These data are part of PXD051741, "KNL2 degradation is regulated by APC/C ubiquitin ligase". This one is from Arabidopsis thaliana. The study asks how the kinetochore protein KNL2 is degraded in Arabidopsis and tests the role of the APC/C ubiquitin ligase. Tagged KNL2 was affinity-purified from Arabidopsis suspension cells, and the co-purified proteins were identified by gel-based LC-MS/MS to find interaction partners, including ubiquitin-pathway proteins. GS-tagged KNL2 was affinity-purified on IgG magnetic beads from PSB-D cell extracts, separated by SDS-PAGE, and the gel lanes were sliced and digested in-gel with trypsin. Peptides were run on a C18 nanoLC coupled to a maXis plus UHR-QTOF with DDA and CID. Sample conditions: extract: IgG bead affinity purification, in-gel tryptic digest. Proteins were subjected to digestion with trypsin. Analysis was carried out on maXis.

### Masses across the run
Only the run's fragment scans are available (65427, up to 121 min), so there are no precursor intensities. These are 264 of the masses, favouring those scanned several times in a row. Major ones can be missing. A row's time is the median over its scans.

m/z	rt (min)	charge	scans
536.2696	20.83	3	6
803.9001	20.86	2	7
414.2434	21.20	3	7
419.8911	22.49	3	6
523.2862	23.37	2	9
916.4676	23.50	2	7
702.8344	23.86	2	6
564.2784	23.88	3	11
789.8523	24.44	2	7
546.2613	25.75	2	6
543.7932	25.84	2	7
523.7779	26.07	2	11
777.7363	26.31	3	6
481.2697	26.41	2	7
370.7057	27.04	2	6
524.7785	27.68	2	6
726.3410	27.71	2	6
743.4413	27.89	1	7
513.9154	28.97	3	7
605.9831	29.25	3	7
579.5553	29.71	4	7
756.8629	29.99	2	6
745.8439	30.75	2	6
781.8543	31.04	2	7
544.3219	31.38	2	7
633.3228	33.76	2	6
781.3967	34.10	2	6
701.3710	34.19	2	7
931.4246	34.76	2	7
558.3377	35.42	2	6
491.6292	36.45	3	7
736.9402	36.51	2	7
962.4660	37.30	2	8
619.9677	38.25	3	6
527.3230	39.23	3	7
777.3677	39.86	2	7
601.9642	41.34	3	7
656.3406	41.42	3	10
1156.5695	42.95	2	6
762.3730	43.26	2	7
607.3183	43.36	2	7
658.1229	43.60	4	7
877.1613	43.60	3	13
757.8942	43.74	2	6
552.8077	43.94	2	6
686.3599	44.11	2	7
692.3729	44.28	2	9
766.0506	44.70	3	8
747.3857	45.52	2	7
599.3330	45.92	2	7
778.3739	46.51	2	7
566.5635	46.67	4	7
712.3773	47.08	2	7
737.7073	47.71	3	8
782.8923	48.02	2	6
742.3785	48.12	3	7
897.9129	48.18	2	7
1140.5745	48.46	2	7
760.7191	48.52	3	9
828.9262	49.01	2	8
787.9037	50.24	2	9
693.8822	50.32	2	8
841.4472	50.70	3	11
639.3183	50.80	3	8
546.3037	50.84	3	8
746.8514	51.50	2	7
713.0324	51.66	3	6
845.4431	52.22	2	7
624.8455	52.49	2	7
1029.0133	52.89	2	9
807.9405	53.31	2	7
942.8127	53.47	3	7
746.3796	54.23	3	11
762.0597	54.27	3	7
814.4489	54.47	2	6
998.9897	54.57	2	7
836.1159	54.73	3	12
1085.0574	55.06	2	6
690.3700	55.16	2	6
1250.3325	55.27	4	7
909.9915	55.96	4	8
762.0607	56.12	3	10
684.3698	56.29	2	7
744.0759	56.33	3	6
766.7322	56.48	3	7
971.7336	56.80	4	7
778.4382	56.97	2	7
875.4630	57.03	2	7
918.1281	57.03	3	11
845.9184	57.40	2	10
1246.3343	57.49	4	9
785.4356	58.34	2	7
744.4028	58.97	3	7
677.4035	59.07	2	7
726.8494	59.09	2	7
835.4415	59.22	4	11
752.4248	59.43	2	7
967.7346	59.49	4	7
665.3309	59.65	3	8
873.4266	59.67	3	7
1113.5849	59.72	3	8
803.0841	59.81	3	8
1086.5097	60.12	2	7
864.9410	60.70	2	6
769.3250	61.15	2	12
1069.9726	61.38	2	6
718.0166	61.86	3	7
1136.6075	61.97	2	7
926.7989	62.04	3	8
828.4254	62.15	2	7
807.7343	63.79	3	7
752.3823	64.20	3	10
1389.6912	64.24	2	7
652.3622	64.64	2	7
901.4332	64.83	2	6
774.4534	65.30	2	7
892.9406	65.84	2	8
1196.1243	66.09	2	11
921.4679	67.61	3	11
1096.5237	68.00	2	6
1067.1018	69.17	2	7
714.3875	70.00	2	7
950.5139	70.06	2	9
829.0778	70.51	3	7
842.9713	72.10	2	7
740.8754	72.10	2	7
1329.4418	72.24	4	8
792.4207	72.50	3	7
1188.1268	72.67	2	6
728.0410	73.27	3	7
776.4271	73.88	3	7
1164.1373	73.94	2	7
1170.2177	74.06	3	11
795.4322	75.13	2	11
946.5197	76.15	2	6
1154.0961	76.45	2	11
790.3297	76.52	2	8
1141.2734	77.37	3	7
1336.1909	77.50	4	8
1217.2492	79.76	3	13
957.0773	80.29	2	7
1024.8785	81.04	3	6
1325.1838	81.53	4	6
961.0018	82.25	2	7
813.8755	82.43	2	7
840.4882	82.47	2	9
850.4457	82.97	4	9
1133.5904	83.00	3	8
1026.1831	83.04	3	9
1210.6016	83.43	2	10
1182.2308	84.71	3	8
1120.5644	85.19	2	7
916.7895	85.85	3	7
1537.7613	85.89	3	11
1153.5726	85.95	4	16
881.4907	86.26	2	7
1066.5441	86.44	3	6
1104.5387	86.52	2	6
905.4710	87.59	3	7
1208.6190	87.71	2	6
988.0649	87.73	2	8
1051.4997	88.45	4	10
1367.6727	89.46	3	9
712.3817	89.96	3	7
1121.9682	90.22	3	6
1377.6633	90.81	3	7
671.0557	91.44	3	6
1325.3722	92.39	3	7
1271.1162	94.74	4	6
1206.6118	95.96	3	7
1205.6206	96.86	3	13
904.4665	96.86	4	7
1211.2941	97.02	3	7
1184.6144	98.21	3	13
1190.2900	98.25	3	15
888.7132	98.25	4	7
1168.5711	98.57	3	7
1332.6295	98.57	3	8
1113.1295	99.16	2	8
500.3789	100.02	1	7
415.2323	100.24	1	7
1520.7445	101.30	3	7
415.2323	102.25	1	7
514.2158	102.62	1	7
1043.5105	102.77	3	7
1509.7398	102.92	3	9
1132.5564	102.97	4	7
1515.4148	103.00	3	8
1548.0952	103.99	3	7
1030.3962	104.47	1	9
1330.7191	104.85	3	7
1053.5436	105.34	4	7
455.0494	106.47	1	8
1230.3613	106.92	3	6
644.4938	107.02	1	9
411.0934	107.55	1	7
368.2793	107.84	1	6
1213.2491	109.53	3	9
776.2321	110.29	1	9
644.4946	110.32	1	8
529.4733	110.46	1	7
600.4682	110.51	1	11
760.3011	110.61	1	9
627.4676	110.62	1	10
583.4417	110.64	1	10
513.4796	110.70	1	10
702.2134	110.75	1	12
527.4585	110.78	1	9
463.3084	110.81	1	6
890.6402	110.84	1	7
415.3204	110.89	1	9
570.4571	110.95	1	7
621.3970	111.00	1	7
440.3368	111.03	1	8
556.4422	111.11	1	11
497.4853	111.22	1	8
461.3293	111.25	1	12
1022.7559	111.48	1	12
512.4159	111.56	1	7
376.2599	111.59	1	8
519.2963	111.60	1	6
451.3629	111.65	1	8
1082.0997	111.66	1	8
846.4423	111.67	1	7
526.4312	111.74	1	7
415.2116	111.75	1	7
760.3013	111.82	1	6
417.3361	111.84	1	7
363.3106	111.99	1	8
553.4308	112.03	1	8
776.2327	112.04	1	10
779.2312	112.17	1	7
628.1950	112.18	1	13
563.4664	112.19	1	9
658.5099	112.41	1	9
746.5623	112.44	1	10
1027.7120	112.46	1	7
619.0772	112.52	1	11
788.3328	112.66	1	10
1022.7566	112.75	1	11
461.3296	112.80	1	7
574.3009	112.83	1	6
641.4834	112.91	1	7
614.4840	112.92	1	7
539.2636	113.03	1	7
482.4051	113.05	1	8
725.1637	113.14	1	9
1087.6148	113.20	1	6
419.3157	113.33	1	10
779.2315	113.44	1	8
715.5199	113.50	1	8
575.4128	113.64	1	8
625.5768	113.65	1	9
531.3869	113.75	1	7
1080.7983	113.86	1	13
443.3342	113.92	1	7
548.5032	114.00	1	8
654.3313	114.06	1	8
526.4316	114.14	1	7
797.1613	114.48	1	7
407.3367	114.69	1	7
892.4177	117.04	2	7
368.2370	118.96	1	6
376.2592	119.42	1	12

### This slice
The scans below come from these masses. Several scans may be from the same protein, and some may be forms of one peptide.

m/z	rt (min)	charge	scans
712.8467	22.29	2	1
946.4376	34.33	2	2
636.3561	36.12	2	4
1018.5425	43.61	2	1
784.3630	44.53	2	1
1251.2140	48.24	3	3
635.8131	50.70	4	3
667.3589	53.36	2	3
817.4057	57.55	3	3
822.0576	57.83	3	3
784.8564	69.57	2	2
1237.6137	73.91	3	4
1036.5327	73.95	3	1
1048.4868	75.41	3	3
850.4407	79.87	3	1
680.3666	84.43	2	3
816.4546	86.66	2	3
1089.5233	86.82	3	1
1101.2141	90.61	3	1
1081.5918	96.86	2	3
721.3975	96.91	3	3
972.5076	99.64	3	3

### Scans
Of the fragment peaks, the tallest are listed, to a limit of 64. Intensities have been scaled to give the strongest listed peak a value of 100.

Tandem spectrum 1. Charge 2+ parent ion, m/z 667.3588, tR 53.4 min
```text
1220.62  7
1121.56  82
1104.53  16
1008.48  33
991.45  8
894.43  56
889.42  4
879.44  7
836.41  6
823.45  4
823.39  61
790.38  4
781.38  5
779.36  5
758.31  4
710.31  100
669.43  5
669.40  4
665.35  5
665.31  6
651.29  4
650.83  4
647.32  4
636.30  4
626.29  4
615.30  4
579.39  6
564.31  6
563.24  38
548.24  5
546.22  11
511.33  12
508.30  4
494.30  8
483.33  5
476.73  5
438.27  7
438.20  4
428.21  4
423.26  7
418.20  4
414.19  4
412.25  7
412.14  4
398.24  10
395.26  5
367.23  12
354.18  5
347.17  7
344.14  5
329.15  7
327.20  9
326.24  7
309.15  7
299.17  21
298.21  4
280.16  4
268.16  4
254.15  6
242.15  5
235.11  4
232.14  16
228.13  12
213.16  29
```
Identified fragments: 232.14 (y2 +GR), 347.17 (y3 +D), 563.24 (y5 +SE), 710.31 (y6 +F), 823.39 (y7 +L), 894.43 (y8 +A), 1008.48 (y9 +N), 1121.56 (y10 +L), 1220.62 (y11 +V), 213.16 (b2 +IV), 326.24 (b3 +L), 511.33 (b5 +NA), 991.45 (y9-NH3), 1104.53 (y10-NH3), 423.26 (b4-NH3), 494.30 (b5-NH3), 483.33 (a5), 228.13 (int. LN), 235.11 (int. FS), 299.17 (int. LNA), 327.20 (int. VLN), 398.24 (int. VLNA), 412.25 (int. LNAL)
Candidate peptides:
  IVLNALFSEDGR: secure, 99%
From: Beta-adaptin-like protein C (BETAC-AD, O81742)

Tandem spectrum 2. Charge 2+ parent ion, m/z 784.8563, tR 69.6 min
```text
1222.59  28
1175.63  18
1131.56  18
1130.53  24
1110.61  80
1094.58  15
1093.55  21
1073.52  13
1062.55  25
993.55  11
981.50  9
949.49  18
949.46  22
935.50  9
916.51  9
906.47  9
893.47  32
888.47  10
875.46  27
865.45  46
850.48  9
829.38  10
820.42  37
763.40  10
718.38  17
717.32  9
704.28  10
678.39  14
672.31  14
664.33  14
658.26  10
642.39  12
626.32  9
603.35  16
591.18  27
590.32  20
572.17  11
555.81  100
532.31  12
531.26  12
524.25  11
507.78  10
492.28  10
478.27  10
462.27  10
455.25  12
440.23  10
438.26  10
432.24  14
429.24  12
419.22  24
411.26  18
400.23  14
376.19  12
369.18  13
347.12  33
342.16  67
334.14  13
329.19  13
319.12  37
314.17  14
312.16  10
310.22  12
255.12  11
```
Identified fragments: 419.22 (y4), 532.31 (y5 +I), 603.35 (y6 +A), 718.38 (y7 +D), 865.45 (y8 +F), 1093.55 (y10 +DI), 1222.59 (y11 +E), 347.12 (b2 +C[Carbamidomethyl]W), 591.18 (b4 +ED), 704.28 (b5 +I), 319.12 (a2), 376.19 (int. DIF)
Candidate peptides:
  C[Carbamidomethyl]WEDIFDAISNAK: secure, 99%
From: Phospholipase D alpha 1 (PLDALPHA1, Q38882)
Probable second peptide in the scan: IPVSSAPPGSWVLIEGVDASIMK [z=3] - 310.22 (b3), 664.33 (y6), 763.40 (y7), 949.46 (y9), 1062.55 (y10), 1175.63 (y11)

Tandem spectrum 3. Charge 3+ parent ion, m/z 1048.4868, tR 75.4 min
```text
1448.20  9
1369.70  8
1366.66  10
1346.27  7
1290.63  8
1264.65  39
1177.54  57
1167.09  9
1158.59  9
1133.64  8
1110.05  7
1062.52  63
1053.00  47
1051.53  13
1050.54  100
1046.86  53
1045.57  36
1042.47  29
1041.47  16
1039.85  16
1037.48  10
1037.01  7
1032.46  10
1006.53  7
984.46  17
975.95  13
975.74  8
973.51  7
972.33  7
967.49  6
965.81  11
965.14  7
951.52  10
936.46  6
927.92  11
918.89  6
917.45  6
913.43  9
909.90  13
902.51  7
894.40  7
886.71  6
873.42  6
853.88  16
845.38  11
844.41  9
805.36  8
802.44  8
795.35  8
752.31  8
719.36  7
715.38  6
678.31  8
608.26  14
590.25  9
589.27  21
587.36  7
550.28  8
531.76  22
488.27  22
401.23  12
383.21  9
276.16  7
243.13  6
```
Identified fragments: 276.16 (y2 +EK), 678.31 (y5 +EC[Carbamidomethyl]I), 1062.52 (y9), 531.76 (y9++), 1177.54 (y10 +D), 589.27 (y10++), 1290.63 (y11 +L), 719.36 (y12++ +F), 1042.47 (y18++), 853.88 (b14++), 1041.47 (b17++ +FLD), 1032.46 (b17-H2O++)
Candidate peptides:
  MSLWYEHLGMLDETFLDPSSLEC[Carbamidomethyl]IEK: probable, 90%
From: Phospholipase D alpha 1 (PLDALPHA1, Q38882)

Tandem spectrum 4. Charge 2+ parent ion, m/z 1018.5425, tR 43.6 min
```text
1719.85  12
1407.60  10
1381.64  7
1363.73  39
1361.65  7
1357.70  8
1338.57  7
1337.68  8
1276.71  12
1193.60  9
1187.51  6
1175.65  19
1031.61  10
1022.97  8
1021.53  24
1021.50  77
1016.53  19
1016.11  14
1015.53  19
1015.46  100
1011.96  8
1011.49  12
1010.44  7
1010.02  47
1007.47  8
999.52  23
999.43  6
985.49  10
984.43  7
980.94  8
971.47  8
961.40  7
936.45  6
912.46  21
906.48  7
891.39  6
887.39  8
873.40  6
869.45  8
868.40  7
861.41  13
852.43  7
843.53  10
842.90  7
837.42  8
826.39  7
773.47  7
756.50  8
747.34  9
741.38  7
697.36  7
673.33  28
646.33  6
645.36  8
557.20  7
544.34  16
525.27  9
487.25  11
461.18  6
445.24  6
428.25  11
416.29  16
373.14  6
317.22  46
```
Identified fragments: 317.22 (y3 +AVK), 416.29 (y4 +V), 544.34 (y5 +Q), 756.50 (y7 +VL), 843.53 (y8 +S), 1031.61 (y10 +TS), 1175.65 (y12 +GS), 1276.71 (y13 +T), 1363.73 (y14 +S), 912.46 (y18++), 428.25 (b4), 673.33 (b6 +NM), 861.41 (b8 +ST), 1719.85 (b17), 525.27 (b5-NH3), 1361.65 (b14-H2O), 1010.02 (parent-NH3++), 461.18 (int. SQNM)
Candidate peptides:
  VLSQNMSTGSTSSVLQVAVK: secure, 99%
From: Beta-adaptin-like protein C (BETAC-AD, O81742)

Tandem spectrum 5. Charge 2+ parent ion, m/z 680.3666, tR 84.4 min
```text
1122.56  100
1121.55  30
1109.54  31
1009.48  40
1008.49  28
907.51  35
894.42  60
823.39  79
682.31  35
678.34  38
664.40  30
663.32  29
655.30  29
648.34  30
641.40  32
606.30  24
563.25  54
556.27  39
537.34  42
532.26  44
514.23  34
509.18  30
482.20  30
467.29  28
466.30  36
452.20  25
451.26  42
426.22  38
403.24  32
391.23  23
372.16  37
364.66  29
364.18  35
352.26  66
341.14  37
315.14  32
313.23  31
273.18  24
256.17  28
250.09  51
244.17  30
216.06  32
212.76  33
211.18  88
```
Identified fragments: 563.25 (y5), 823.39 (y7 +LF), 894.42 (y8 +A), 1008.49 (y9 +N), 1121.55 (y10 +L), 352.26 (b3 +[Delta:H(2)C(2)]-IVL), 466.30 (b4 +N), 537.34 (b5 +A), 211.18 (a2)
Candidate peptides:
  [Delta:H(2)C(2)]-IVLNALFSEDGR: uncertain, 40%
  anything else: uncertain, 60%
From: Beta-adaptin-like protein C (BETAC-AD, O81742), if the peptide is right

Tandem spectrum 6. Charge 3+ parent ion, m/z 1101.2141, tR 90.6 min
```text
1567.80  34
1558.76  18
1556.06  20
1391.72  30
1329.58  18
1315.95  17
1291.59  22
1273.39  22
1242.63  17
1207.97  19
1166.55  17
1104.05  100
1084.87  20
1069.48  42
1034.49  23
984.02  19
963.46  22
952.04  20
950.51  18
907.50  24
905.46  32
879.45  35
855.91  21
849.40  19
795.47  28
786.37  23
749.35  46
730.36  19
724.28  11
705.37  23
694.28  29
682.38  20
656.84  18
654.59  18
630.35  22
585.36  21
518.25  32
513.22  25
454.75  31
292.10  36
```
Identified fragments: none made
Candidate peptides: unidentified

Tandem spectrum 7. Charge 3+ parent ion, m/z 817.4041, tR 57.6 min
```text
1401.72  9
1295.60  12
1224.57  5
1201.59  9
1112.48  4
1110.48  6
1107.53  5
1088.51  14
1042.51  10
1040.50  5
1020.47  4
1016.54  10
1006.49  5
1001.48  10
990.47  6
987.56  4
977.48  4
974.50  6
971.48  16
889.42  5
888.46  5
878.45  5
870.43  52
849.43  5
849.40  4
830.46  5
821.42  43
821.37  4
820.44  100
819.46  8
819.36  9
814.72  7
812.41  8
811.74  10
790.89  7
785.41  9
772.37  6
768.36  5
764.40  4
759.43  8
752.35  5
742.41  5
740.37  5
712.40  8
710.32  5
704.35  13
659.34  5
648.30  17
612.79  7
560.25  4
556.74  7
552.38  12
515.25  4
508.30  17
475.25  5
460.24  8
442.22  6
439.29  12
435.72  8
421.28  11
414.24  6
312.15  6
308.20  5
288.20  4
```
Identified fragments: 870.43 (y8), 435.72 (y8++), 971.48 (y9 +T), 1042.51 (y10 +A), 710.32 (b6), 1224.57 (b12), 612.79 (b12++), 1295.60 (b13 +A), 648.30 (b13++), 740.37 (b15++ +IA), 790.89 (b16++ +T), 811.74 (parent-NH3+++)
Candidate peptides:
  HSADLWGSADALAIATPPASDDLR: probable, 90%
From: FACT complex subunit SPT16 (SPT16, O82491)

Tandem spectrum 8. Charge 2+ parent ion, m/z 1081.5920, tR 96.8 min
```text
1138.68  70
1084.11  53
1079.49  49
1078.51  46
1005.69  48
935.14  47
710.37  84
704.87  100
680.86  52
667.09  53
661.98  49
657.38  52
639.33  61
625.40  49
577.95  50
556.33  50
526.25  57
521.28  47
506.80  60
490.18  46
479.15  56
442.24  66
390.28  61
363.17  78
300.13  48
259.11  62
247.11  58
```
Identified fragments: 526.25 (b5), 639.33 (b6 +I), 710.37 (b7 +A)
Candidate peptides:
  TPTPEIAPLFFEAVEILFK: uncertain, 60%
  anything else: uncertain, 40%
From: Beta-adaptin-like protein C (BETAC-AD, O81742), if the peptide is right

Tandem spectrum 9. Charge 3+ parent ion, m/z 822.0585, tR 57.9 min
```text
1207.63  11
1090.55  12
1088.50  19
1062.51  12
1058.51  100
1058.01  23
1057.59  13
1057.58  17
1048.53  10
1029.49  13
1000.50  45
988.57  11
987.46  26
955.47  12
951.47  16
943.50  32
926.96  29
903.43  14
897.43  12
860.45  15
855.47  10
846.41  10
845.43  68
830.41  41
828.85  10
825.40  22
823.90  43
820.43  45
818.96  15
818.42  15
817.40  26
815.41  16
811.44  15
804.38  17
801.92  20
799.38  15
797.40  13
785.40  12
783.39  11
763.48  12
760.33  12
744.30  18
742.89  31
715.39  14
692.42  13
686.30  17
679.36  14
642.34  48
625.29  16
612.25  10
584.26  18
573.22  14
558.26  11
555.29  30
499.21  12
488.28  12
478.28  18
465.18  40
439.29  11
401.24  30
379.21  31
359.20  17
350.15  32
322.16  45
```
Identified fragments: 692.42 (y6), 1057.59 (y9 +HDL), 801.92 (y14++), 845.43 (y15++ +S), 926.96 (y16++ +Y), 1000.50 (y17++ +F), 1058.01 (y18++ +D), 350.15 (b2 +YW), 465.18 (b3 +D), 612.25 (b4 +F), 322.16 (a2)
Candidate peptides:
  YWDFYSSESLEHDLPGHLLR: probable, 90%
From: Phospholipase D alpha 1 (PLDALPHA1, Q38882)

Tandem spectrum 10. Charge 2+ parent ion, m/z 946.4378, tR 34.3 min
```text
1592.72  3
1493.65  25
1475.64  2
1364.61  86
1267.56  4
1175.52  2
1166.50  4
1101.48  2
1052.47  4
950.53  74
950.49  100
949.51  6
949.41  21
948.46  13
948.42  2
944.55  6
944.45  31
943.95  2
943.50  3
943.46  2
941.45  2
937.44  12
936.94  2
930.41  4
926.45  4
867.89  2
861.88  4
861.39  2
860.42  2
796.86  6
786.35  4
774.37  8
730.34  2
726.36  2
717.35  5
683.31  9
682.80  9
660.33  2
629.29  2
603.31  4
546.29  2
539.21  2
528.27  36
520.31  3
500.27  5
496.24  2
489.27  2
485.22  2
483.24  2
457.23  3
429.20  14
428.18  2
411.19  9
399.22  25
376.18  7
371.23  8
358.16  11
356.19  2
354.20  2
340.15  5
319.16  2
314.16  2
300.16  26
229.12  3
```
Identified fragments: 319.16 (y3 +GDK), 376.18 (y4 +G), 489.27 (y5 +I), 546.29 (y6 +G), 603.31 (y7 +G), 660.33 (y8 +G), 717.35 (y9 +G), 774.37 (y10 +G), 937.44 (y11 +Y), 1052.47 (y12 +D), 1166.50 (y13 +N), 1267.56 (y14 +T), 1364.61 (y15 +P), 682.80 (y15++), 1493.65 (y16 +E), 1592.72 (y17 +V), 796.86 (y17++), 861.39 (y18++ +E), 300.16 (b3 +AVE), 399.22 (b4 +V), 528.27 (b5 +E), 726.36 (b7 +PT), 1175.52 (b11), 1475.64 (y16-H2O), 1101.48 (b10-NH3), 371.23 (a4), 500.27 (a5), 229.12 (int. VE), 340.15 (int. EVE-H2O), 358.16 (int. EVE), 428.18 (int. PTND), 683.31 (y15++ isotope)
Candidate peptides:
  AVEVEPTNDYGGGGGIGGDK: secure, 99%
From: hypothetical protein (AT9943_LOCUS12645, A0A7G2EQ07)

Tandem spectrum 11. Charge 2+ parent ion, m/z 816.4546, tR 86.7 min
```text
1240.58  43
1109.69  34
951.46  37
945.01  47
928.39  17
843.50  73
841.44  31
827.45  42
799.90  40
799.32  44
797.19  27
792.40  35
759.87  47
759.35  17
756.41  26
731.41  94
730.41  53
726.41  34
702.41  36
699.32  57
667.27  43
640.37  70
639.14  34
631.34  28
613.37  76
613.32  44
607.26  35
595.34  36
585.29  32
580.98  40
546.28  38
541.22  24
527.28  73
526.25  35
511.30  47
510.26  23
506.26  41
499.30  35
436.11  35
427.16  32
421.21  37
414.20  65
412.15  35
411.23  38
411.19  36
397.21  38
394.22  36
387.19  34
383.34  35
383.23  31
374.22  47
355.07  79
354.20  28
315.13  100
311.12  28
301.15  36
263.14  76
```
Identified fragments: 263.14 (y2 +PF), 315.13 (b3 +NEA), 414.20 (b4 +V), 527.28 (b5 +L), 640.37 (b6 +L), 510.26 (b5-NH3)
Candidate peptides:
  NEAVLLPIYGSLVPF: favoured, 75%
  anything else: outside chance, 25%
From: FACT complex subunit SPT16 (SPT16, O82491), if the peptide is right

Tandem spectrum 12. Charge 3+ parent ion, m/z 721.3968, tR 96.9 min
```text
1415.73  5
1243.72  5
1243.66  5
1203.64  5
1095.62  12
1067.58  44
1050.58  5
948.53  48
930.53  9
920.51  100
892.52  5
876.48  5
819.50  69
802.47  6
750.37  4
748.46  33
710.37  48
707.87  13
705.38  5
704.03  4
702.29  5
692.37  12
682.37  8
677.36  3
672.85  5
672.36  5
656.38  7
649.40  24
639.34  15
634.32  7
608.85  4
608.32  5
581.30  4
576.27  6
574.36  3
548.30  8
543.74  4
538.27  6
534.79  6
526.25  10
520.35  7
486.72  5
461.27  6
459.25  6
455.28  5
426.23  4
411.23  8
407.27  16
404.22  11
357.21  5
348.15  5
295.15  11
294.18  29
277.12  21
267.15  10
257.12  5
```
Identified fragments: 294.18 (y2 +FK), 407.27 (y3 +L), 520.35 (y4 +I), 649.40 (y5 +E), 748.46 (y6 +V), 819.50 (y7 +A), 948.53 (y8 +E), 1095.62 (y9 +F), 548.30 (y9++), 526.25 (b5), 639.34 (b6 +I), 710.37 (b7 +A), 920.51 (b9 +PL), 1067.58 (b10 +F), 802.47 (y7-NH3), 930.53 (y8-H2O), 692.37 (b7-H2O), 892.52 (a9), 267.15 (int. FF-CO), 277.12 (int. FE), 295.15 (int. FF), 348.15 (int. FEA), 634.32 (int. PLFFE)
Candidate peptides:
  TPTPEIAPLFFEAVEILFK: secure, 99%
From: Beta-adaptin-like protein C (BETAC-AD, O81742)

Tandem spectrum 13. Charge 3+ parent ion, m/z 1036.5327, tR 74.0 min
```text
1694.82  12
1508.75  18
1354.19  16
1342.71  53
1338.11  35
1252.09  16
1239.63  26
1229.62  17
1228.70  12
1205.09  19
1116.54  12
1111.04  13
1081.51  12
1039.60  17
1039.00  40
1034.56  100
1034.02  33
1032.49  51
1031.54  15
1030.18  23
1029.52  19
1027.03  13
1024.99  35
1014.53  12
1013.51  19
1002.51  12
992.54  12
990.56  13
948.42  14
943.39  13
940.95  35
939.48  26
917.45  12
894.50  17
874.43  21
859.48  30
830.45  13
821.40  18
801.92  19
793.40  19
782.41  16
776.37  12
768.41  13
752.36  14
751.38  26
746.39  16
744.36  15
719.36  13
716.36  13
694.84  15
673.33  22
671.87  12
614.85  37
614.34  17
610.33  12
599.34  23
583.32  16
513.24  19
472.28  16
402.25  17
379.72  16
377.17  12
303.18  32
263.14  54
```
Identified fragments: 303.18 (y3 +GAR), 402.25 (y4 +V), 746.39 (y7 +IC[Carbamidomethyl]A), 859.48 (y8 +I), 614.34 (y12++), 1342.71 (y13 +D), 671.87 (y13++), 830.45 (b8), 694.84 (b13++), 751.38 (b14++ +L), 940.95 (b17++ +TYD), 1024.99 (b19++ +PA), 583.32 (b5-H2O), 1013.51 (b10-H2O), 793.40 (b15-NH3++), 874.43 (b16-H2O++), 1116.54 (b21-NH3++), 1229.62 (b23-NH3++)
Candidate peptides:
  FDLKPSAASNDELLTYDPASIIIC[Carbamidomethyl]AVGAR: probable, 90%
From: FACT complex subunit SPT16 (SPT16, O82491)

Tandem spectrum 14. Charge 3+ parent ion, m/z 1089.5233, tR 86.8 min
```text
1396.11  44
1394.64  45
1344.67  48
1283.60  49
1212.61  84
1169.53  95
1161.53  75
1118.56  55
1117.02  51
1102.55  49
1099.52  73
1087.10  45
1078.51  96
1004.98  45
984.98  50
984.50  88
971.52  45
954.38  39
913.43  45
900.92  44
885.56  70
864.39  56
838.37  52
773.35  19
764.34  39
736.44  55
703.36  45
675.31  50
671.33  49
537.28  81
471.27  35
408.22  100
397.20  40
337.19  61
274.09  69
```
Identified fragments: 408.22 (y3 +FNK), 984.50 (y8), 1099.52 (y9 +D), 1212.61 (y10 +L), 675.31 (b6), 838.37 (b7 +Y), 1169.53 (b10 +SML), 1394.64 (b12-NH3)
Candidate peptides:
  QDGQVFYSMLLENNSQSLLDGFMIQFNK: probable, 90%
From: Beta-adaptin-like protein C (BETAC-AD, O81742)

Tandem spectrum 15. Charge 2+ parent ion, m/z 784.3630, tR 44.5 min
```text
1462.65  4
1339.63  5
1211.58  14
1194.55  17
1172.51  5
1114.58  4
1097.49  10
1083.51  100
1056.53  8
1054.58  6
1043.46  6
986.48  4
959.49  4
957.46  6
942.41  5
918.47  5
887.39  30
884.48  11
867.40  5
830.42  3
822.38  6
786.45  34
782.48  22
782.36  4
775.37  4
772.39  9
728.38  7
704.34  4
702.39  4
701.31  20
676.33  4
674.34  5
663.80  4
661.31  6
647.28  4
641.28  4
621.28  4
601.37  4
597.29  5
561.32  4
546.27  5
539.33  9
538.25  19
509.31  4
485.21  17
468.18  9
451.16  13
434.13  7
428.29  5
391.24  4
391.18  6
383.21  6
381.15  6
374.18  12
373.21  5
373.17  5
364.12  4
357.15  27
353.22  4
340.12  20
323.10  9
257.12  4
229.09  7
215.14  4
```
Identified fragments: 391.18 (y3 +EDK), 538.25 (y4 +F), 701.31 (y5 +Y), 887.39 (y6 +W), 1083.51 (y8 +PV), 1211.58 (y9 +Q), 1339.63 (y10 +Q), 229.09 (b2 +NN), 357.15 (b3 +Q), 485.21 (b4 +Q), 867.40 (b7 +PVW), 373.17 (y3-H2O), 1194.55 (y9-NH3), 597.29 (y9-H2O++), 661.31 (y10-H2O++), 340.12 (b3-NH3), 468.18 (b4-NH3), 257.12 (int. QQ), 383.21 (int. PVW), 822.38 (int. PVWYFE)
Candidate peptides:
  NNQQPVWYFEDK: secure, 99%
From: Beta-adaptin-like protein C (BETAC-AD, O81742)

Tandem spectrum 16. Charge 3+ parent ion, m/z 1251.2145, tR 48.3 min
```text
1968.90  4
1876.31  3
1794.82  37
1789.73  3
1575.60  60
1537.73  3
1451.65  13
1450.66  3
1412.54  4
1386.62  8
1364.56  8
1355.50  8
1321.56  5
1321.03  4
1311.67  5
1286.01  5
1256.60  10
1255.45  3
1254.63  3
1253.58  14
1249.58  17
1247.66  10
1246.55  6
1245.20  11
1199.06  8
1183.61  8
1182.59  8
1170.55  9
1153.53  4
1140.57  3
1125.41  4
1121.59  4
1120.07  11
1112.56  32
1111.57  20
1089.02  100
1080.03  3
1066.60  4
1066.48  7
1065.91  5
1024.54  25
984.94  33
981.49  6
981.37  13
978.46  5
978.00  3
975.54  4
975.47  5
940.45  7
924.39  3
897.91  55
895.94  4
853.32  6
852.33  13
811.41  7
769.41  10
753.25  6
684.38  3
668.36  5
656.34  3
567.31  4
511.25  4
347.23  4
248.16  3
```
Identified fragments: 248.16 (y2 +TK), 347.23 (y3 +V), 567.31 (y5 +GY), 668.36 (y6 +T), 769.41 (y7 +T), 1024.54 (y10 +PSA), 1111.57 (y11 +S), 1182.59 (y12 +A), 811.41 (y17++), 940.45 (y20++ +SGN), 1089.02 (y23++ +PEA), 1170.55 (y24++ +Y), 1199.06 (y25++ +G), 1249.58 (y26++ +T), 1450.66 (y30++), 753.25 (b6), 852.33 (b7 +V), 981.37 (b8 +E), 1125.41 (b10 +GS), 1355.50 (b12 +ET), 1412.54 (b13 +G), 1575.60 (b14 +Y), 1080.03 (y23-H2O++), 1245.20 (parent-H2O+++), 1876.31 (parent++), 511.25 (int. PVDGAA)
Candidate peptides:
  TEDEDYVEGSETGYPEASGNPVDGAASPSATTGYVTK: secure, 99%
From: Beta-adaptin-like protein C (BETAC-AD, O81742)

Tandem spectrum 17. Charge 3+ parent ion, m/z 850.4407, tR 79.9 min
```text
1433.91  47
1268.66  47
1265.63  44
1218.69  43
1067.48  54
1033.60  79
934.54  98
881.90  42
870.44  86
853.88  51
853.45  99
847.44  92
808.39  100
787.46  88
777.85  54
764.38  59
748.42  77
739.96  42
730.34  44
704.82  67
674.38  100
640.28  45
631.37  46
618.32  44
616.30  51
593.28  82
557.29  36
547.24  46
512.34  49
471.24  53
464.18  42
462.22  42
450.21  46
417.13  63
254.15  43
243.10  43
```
Identified fragments: 674.38 (y6), 787.46 (y7 +I), 934.54 (y8 +F), 1033.60 (y9 +V), 1218.69 (y11 +GQ), 512.34 (b5), 471.24 (int. WGQV)
Candidate peptides:
  LLTALNEC[Carbamidomethyl]TEWGQVFILDALSR: probable, 90%
From: Beta-adaptin-like protein C (BETAC-AD, O81742)

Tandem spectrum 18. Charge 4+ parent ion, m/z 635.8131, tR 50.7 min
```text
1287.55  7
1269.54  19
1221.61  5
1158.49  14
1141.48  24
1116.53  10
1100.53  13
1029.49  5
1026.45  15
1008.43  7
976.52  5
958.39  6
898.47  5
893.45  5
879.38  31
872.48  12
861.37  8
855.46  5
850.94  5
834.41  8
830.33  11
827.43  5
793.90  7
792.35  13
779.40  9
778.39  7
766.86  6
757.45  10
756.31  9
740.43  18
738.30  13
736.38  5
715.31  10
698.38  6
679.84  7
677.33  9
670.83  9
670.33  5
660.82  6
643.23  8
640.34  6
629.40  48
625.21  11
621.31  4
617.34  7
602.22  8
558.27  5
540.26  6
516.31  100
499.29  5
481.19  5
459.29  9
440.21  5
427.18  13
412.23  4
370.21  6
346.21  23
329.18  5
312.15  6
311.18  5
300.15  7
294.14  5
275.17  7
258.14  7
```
Identified fragments: 275.17 (y2 +QK), 412.23 (y3 +H), 1029.49 (y8), 1116.53 (y9 +S), 779.40 (y13++), 643.23 (b7), 756.31 (b8 +I), 258.14 (y2-NH3), 670.33 (y11-H2O++), 670.83 (y11-NH3++), 834.41 (y14-H2O++), 625.21 (b7-H2O), 738.30 (b8-H2O)
Candidate peptides:
  NPDDGGSIVQSLQISTMFTHHQK: probable, 90%
From: Phospholipase D alpha 1 (PLDALPHA1, Q38882)

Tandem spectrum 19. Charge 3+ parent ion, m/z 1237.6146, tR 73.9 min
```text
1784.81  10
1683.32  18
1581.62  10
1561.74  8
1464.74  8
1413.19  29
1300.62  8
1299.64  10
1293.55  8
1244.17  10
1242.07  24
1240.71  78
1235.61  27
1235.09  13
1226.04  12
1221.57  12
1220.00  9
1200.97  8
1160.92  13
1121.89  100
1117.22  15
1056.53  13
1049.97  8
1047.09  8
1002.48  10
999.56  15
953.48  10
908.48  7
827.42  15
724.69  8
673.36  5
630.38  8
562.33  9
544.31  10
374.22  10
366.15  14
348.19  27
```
Identified fragments: 1300.62 (y12), 1413.19 (y25++), 1121.89 (y30+++), 348.19 (b3 +AYI), 544.31 (b5 +PV), 999.56 (b9), 1299.64 (b12 +NGE), 1561.74 (b27++)
Candidate peptides:
  AYIPVDQVINGEEVDQWVEILDNDRNPIQGGSK: uncertain, 60%
  anything else: uncertain, 40%
From: Phospholipase D alpha 1 (PLDALPHA1, Q38882), if the peptide is right

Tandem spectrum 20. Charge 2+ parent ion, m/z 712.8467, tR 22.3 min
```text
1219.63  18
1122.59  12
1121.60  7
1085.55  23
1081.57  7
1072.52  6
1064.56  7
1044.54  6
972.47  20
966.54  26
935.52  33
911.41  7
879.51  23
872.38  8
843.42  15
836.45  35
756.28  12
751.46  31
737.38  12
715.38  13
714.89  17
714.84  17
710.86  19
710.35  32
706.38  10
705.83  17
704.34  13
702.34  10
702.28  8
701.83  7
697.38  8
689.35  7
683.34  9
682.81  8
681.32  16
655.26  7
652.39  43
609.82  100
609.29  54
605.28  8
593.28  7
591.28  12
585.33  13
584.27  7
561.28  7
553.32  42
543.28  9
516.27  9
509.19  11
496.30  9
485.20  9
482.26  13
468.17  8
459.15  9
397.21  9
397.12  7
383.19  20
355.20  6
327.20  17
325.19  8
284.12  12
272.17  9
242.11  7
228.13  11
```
Identified fragments: 496.30 (y4), 553.32 (y5 +G), 652.39 (y6 +V), 751.46 (y7 +V), 879.51 (y8 +Q), 966.54 (y9 +S), 1081.57 (y10 +D), 459.15 (b5), 872.38 (b9), 1064.56 (y10-NH3), 756.28 (b8-NH3), 704.34 (parent-NH3++), 327.20 (int. QVV)
Candidate peptides:
  GDGNDSQVVGHIAR: secure, 99%
From: FACT complex subunit SPT16 (SPT16, O82491)

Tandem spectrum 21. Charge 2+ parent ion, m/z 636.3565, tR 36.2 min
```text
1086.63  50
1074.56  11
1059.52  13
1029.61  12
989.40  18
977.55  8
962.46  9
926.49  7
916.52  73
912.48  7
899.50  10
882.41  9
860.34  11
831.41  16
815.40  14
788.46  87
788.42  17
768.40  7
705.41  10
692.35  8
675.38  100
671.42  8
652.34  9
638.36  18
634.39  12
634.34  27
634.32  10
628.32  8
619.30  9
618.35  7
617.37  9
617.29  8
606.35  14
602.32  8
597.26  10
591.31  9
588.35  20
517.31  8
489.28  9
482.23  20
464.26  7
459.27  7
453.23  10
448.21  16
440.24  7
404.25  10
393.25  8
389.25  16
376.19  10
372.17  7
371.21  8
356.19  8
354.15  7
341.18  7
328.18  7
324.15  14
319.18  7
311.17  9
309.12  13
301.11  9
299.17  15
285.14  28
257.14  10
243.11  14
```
Identified fragments: 389.25 (y3 +LTR), 517.31 (y4 +Q), 588.35 (y5 +A), 675.38 (y6 +S), 788.46 (y7 +I), 916.52 (y8 +Q), 1029.61 (y9 +L), 1086.63 (y10 +G), 243.11 (b3 +GQG), 356.19 (b4 +L), 899.50 (y8-NH3), 299.17 (int. QGL)
Candidate peptides:
  GQGLQISAQLTR: secure, 99%
From: Beta-adaptin-like protein C (BETAC-AD, O81742)

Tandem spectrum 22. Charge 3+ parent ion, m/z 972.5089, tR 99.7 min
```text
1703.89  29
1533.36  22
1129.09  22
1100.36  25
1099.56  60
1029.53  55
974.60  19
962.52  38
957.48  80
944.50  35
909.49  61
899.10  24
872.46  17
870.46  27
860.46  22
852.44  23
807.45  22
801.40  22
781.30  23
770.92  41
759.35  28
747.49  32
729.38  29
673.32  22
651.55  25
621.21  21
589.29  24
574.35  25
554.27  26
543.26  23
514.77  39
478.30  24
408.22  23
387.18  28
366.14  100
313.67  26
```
Identified fragments: 478.30 (y4), 870.46 (y7 +NMF), 957.48 (y8 +S), 514.77 (y9++ +A), 1099.56 (y10 +A), 1703.89 (b16)
Candidate peptides:
  EFPGITITSVESTLDLLAASNMFFIAK: uncertain, 60%
  anything else: uncertain, 40%
From: Beta-adaptin-like protein C (BETAC-AD, O81742), if the peptide is right

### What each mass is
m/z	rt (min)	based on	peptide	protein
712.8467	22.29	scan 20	GDGNDSQVVGHIAR	SPT16
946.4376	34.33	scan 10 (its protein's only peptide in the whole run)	AVEVEPTNDYGGGGGIGGDK	hypothetical protein (A0A7G2EQ07) (rests on one peptide)
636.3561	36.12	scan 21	GQGLQISAQLTR	BETAC-AD
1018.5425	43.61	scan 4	VLSQNMSTGSTSSVLQVAVK	BETAC-AD
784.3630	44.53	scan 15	NNQQPVWYFEDK	BETAC-AD
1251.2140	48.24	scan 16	TEDEDYVEGSETGYPEASGNPVDGAASPSATTGYVTK	BETAC-AD
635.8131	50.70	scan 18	NPDDGGSIVQSLQISTMFTHHQK	PLDALPHA1
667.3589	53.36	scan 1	IVLNALFSEDGR	BETAC-AD
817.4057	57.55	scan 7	HSADLWGSADALAIATPPASDDLR	SPT16
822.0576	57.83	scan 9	YWDFYSSESLEHDLPGHLLR	PLDALPHA1
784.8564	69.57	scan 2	C[Carbamidomethyl]WEDIFDAISNAK	PLDALPHA1
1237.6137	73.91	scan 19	AYIPVDQVINGEEVDQWVEILDNDRNPIQGGSK (uncertain)	PLDALPHA1, if the peptide is right
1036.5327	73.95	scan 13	FDLKPSAASNDELLTYDPASIIIC[Carbamidomethyl]AVGAR	SPT16
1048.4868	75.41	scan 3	MSLWYEHLGMLDETFLDPSSLEC[Carbamidomethyl]IEK	PLDALPHA1
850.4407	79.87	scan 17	LLTALNEC[Carbamidomethyl]TEWGQVFILDALSR	BETAC-AD
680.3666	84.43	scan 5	[Delta:H(2)C(2)]-IVLNALFSEDGR (only a guess)	BETAC-AD, if the peptide is right
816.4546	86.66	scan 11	NEAVLLPIYGSLVPF (uncertain)	SPT16, if the peptide is right
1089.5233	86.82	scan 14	QDGQVFYSMLLENNSQSLLDGFMIQFNK	BETAC-AD
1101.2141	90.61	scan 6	no label	-
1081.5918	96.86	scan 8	TPTPEIAPLFFEAVEILFK (uncertain)	BETAC-AD, if the peptide is right
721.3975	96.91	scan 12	TPTPEIAPLFFEAVEILFK	BETAC-AD
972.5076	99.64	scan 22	EFPGITITSVESTLDLLAASNMFFIAK (uncertain)	BETAC-AD, if the peptide is right

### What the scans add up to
- Scans 1, 4, 12, 14, 15, 16, 17 and 21: 8 peptides of Beta-adaptin-like protein C (BETAC-AD, O81742). These scans cover residues 208-229, 593-629, 675-714, 743-786 and 874-892 of its 893 residues. Scans 5, 8 and 22 may belong here too.
- Scans 2, 3, 9 and 18: 4 peptides of Phospholipase D alpha 1 (PLDALPHA1, Q38882). These scans cover residues 211-223, 312-334, 717-742 and 750-769 of its 810 residues. Scan 19 may belong here too.
- Scans 7, 13 and 20: 3 peptides of FACT complex subunit SPT16 (SPT16, O82491). These scans cover residues 45-68, 151-164 and 279-307 of its 1074 residues. Scan 11 may belong here too.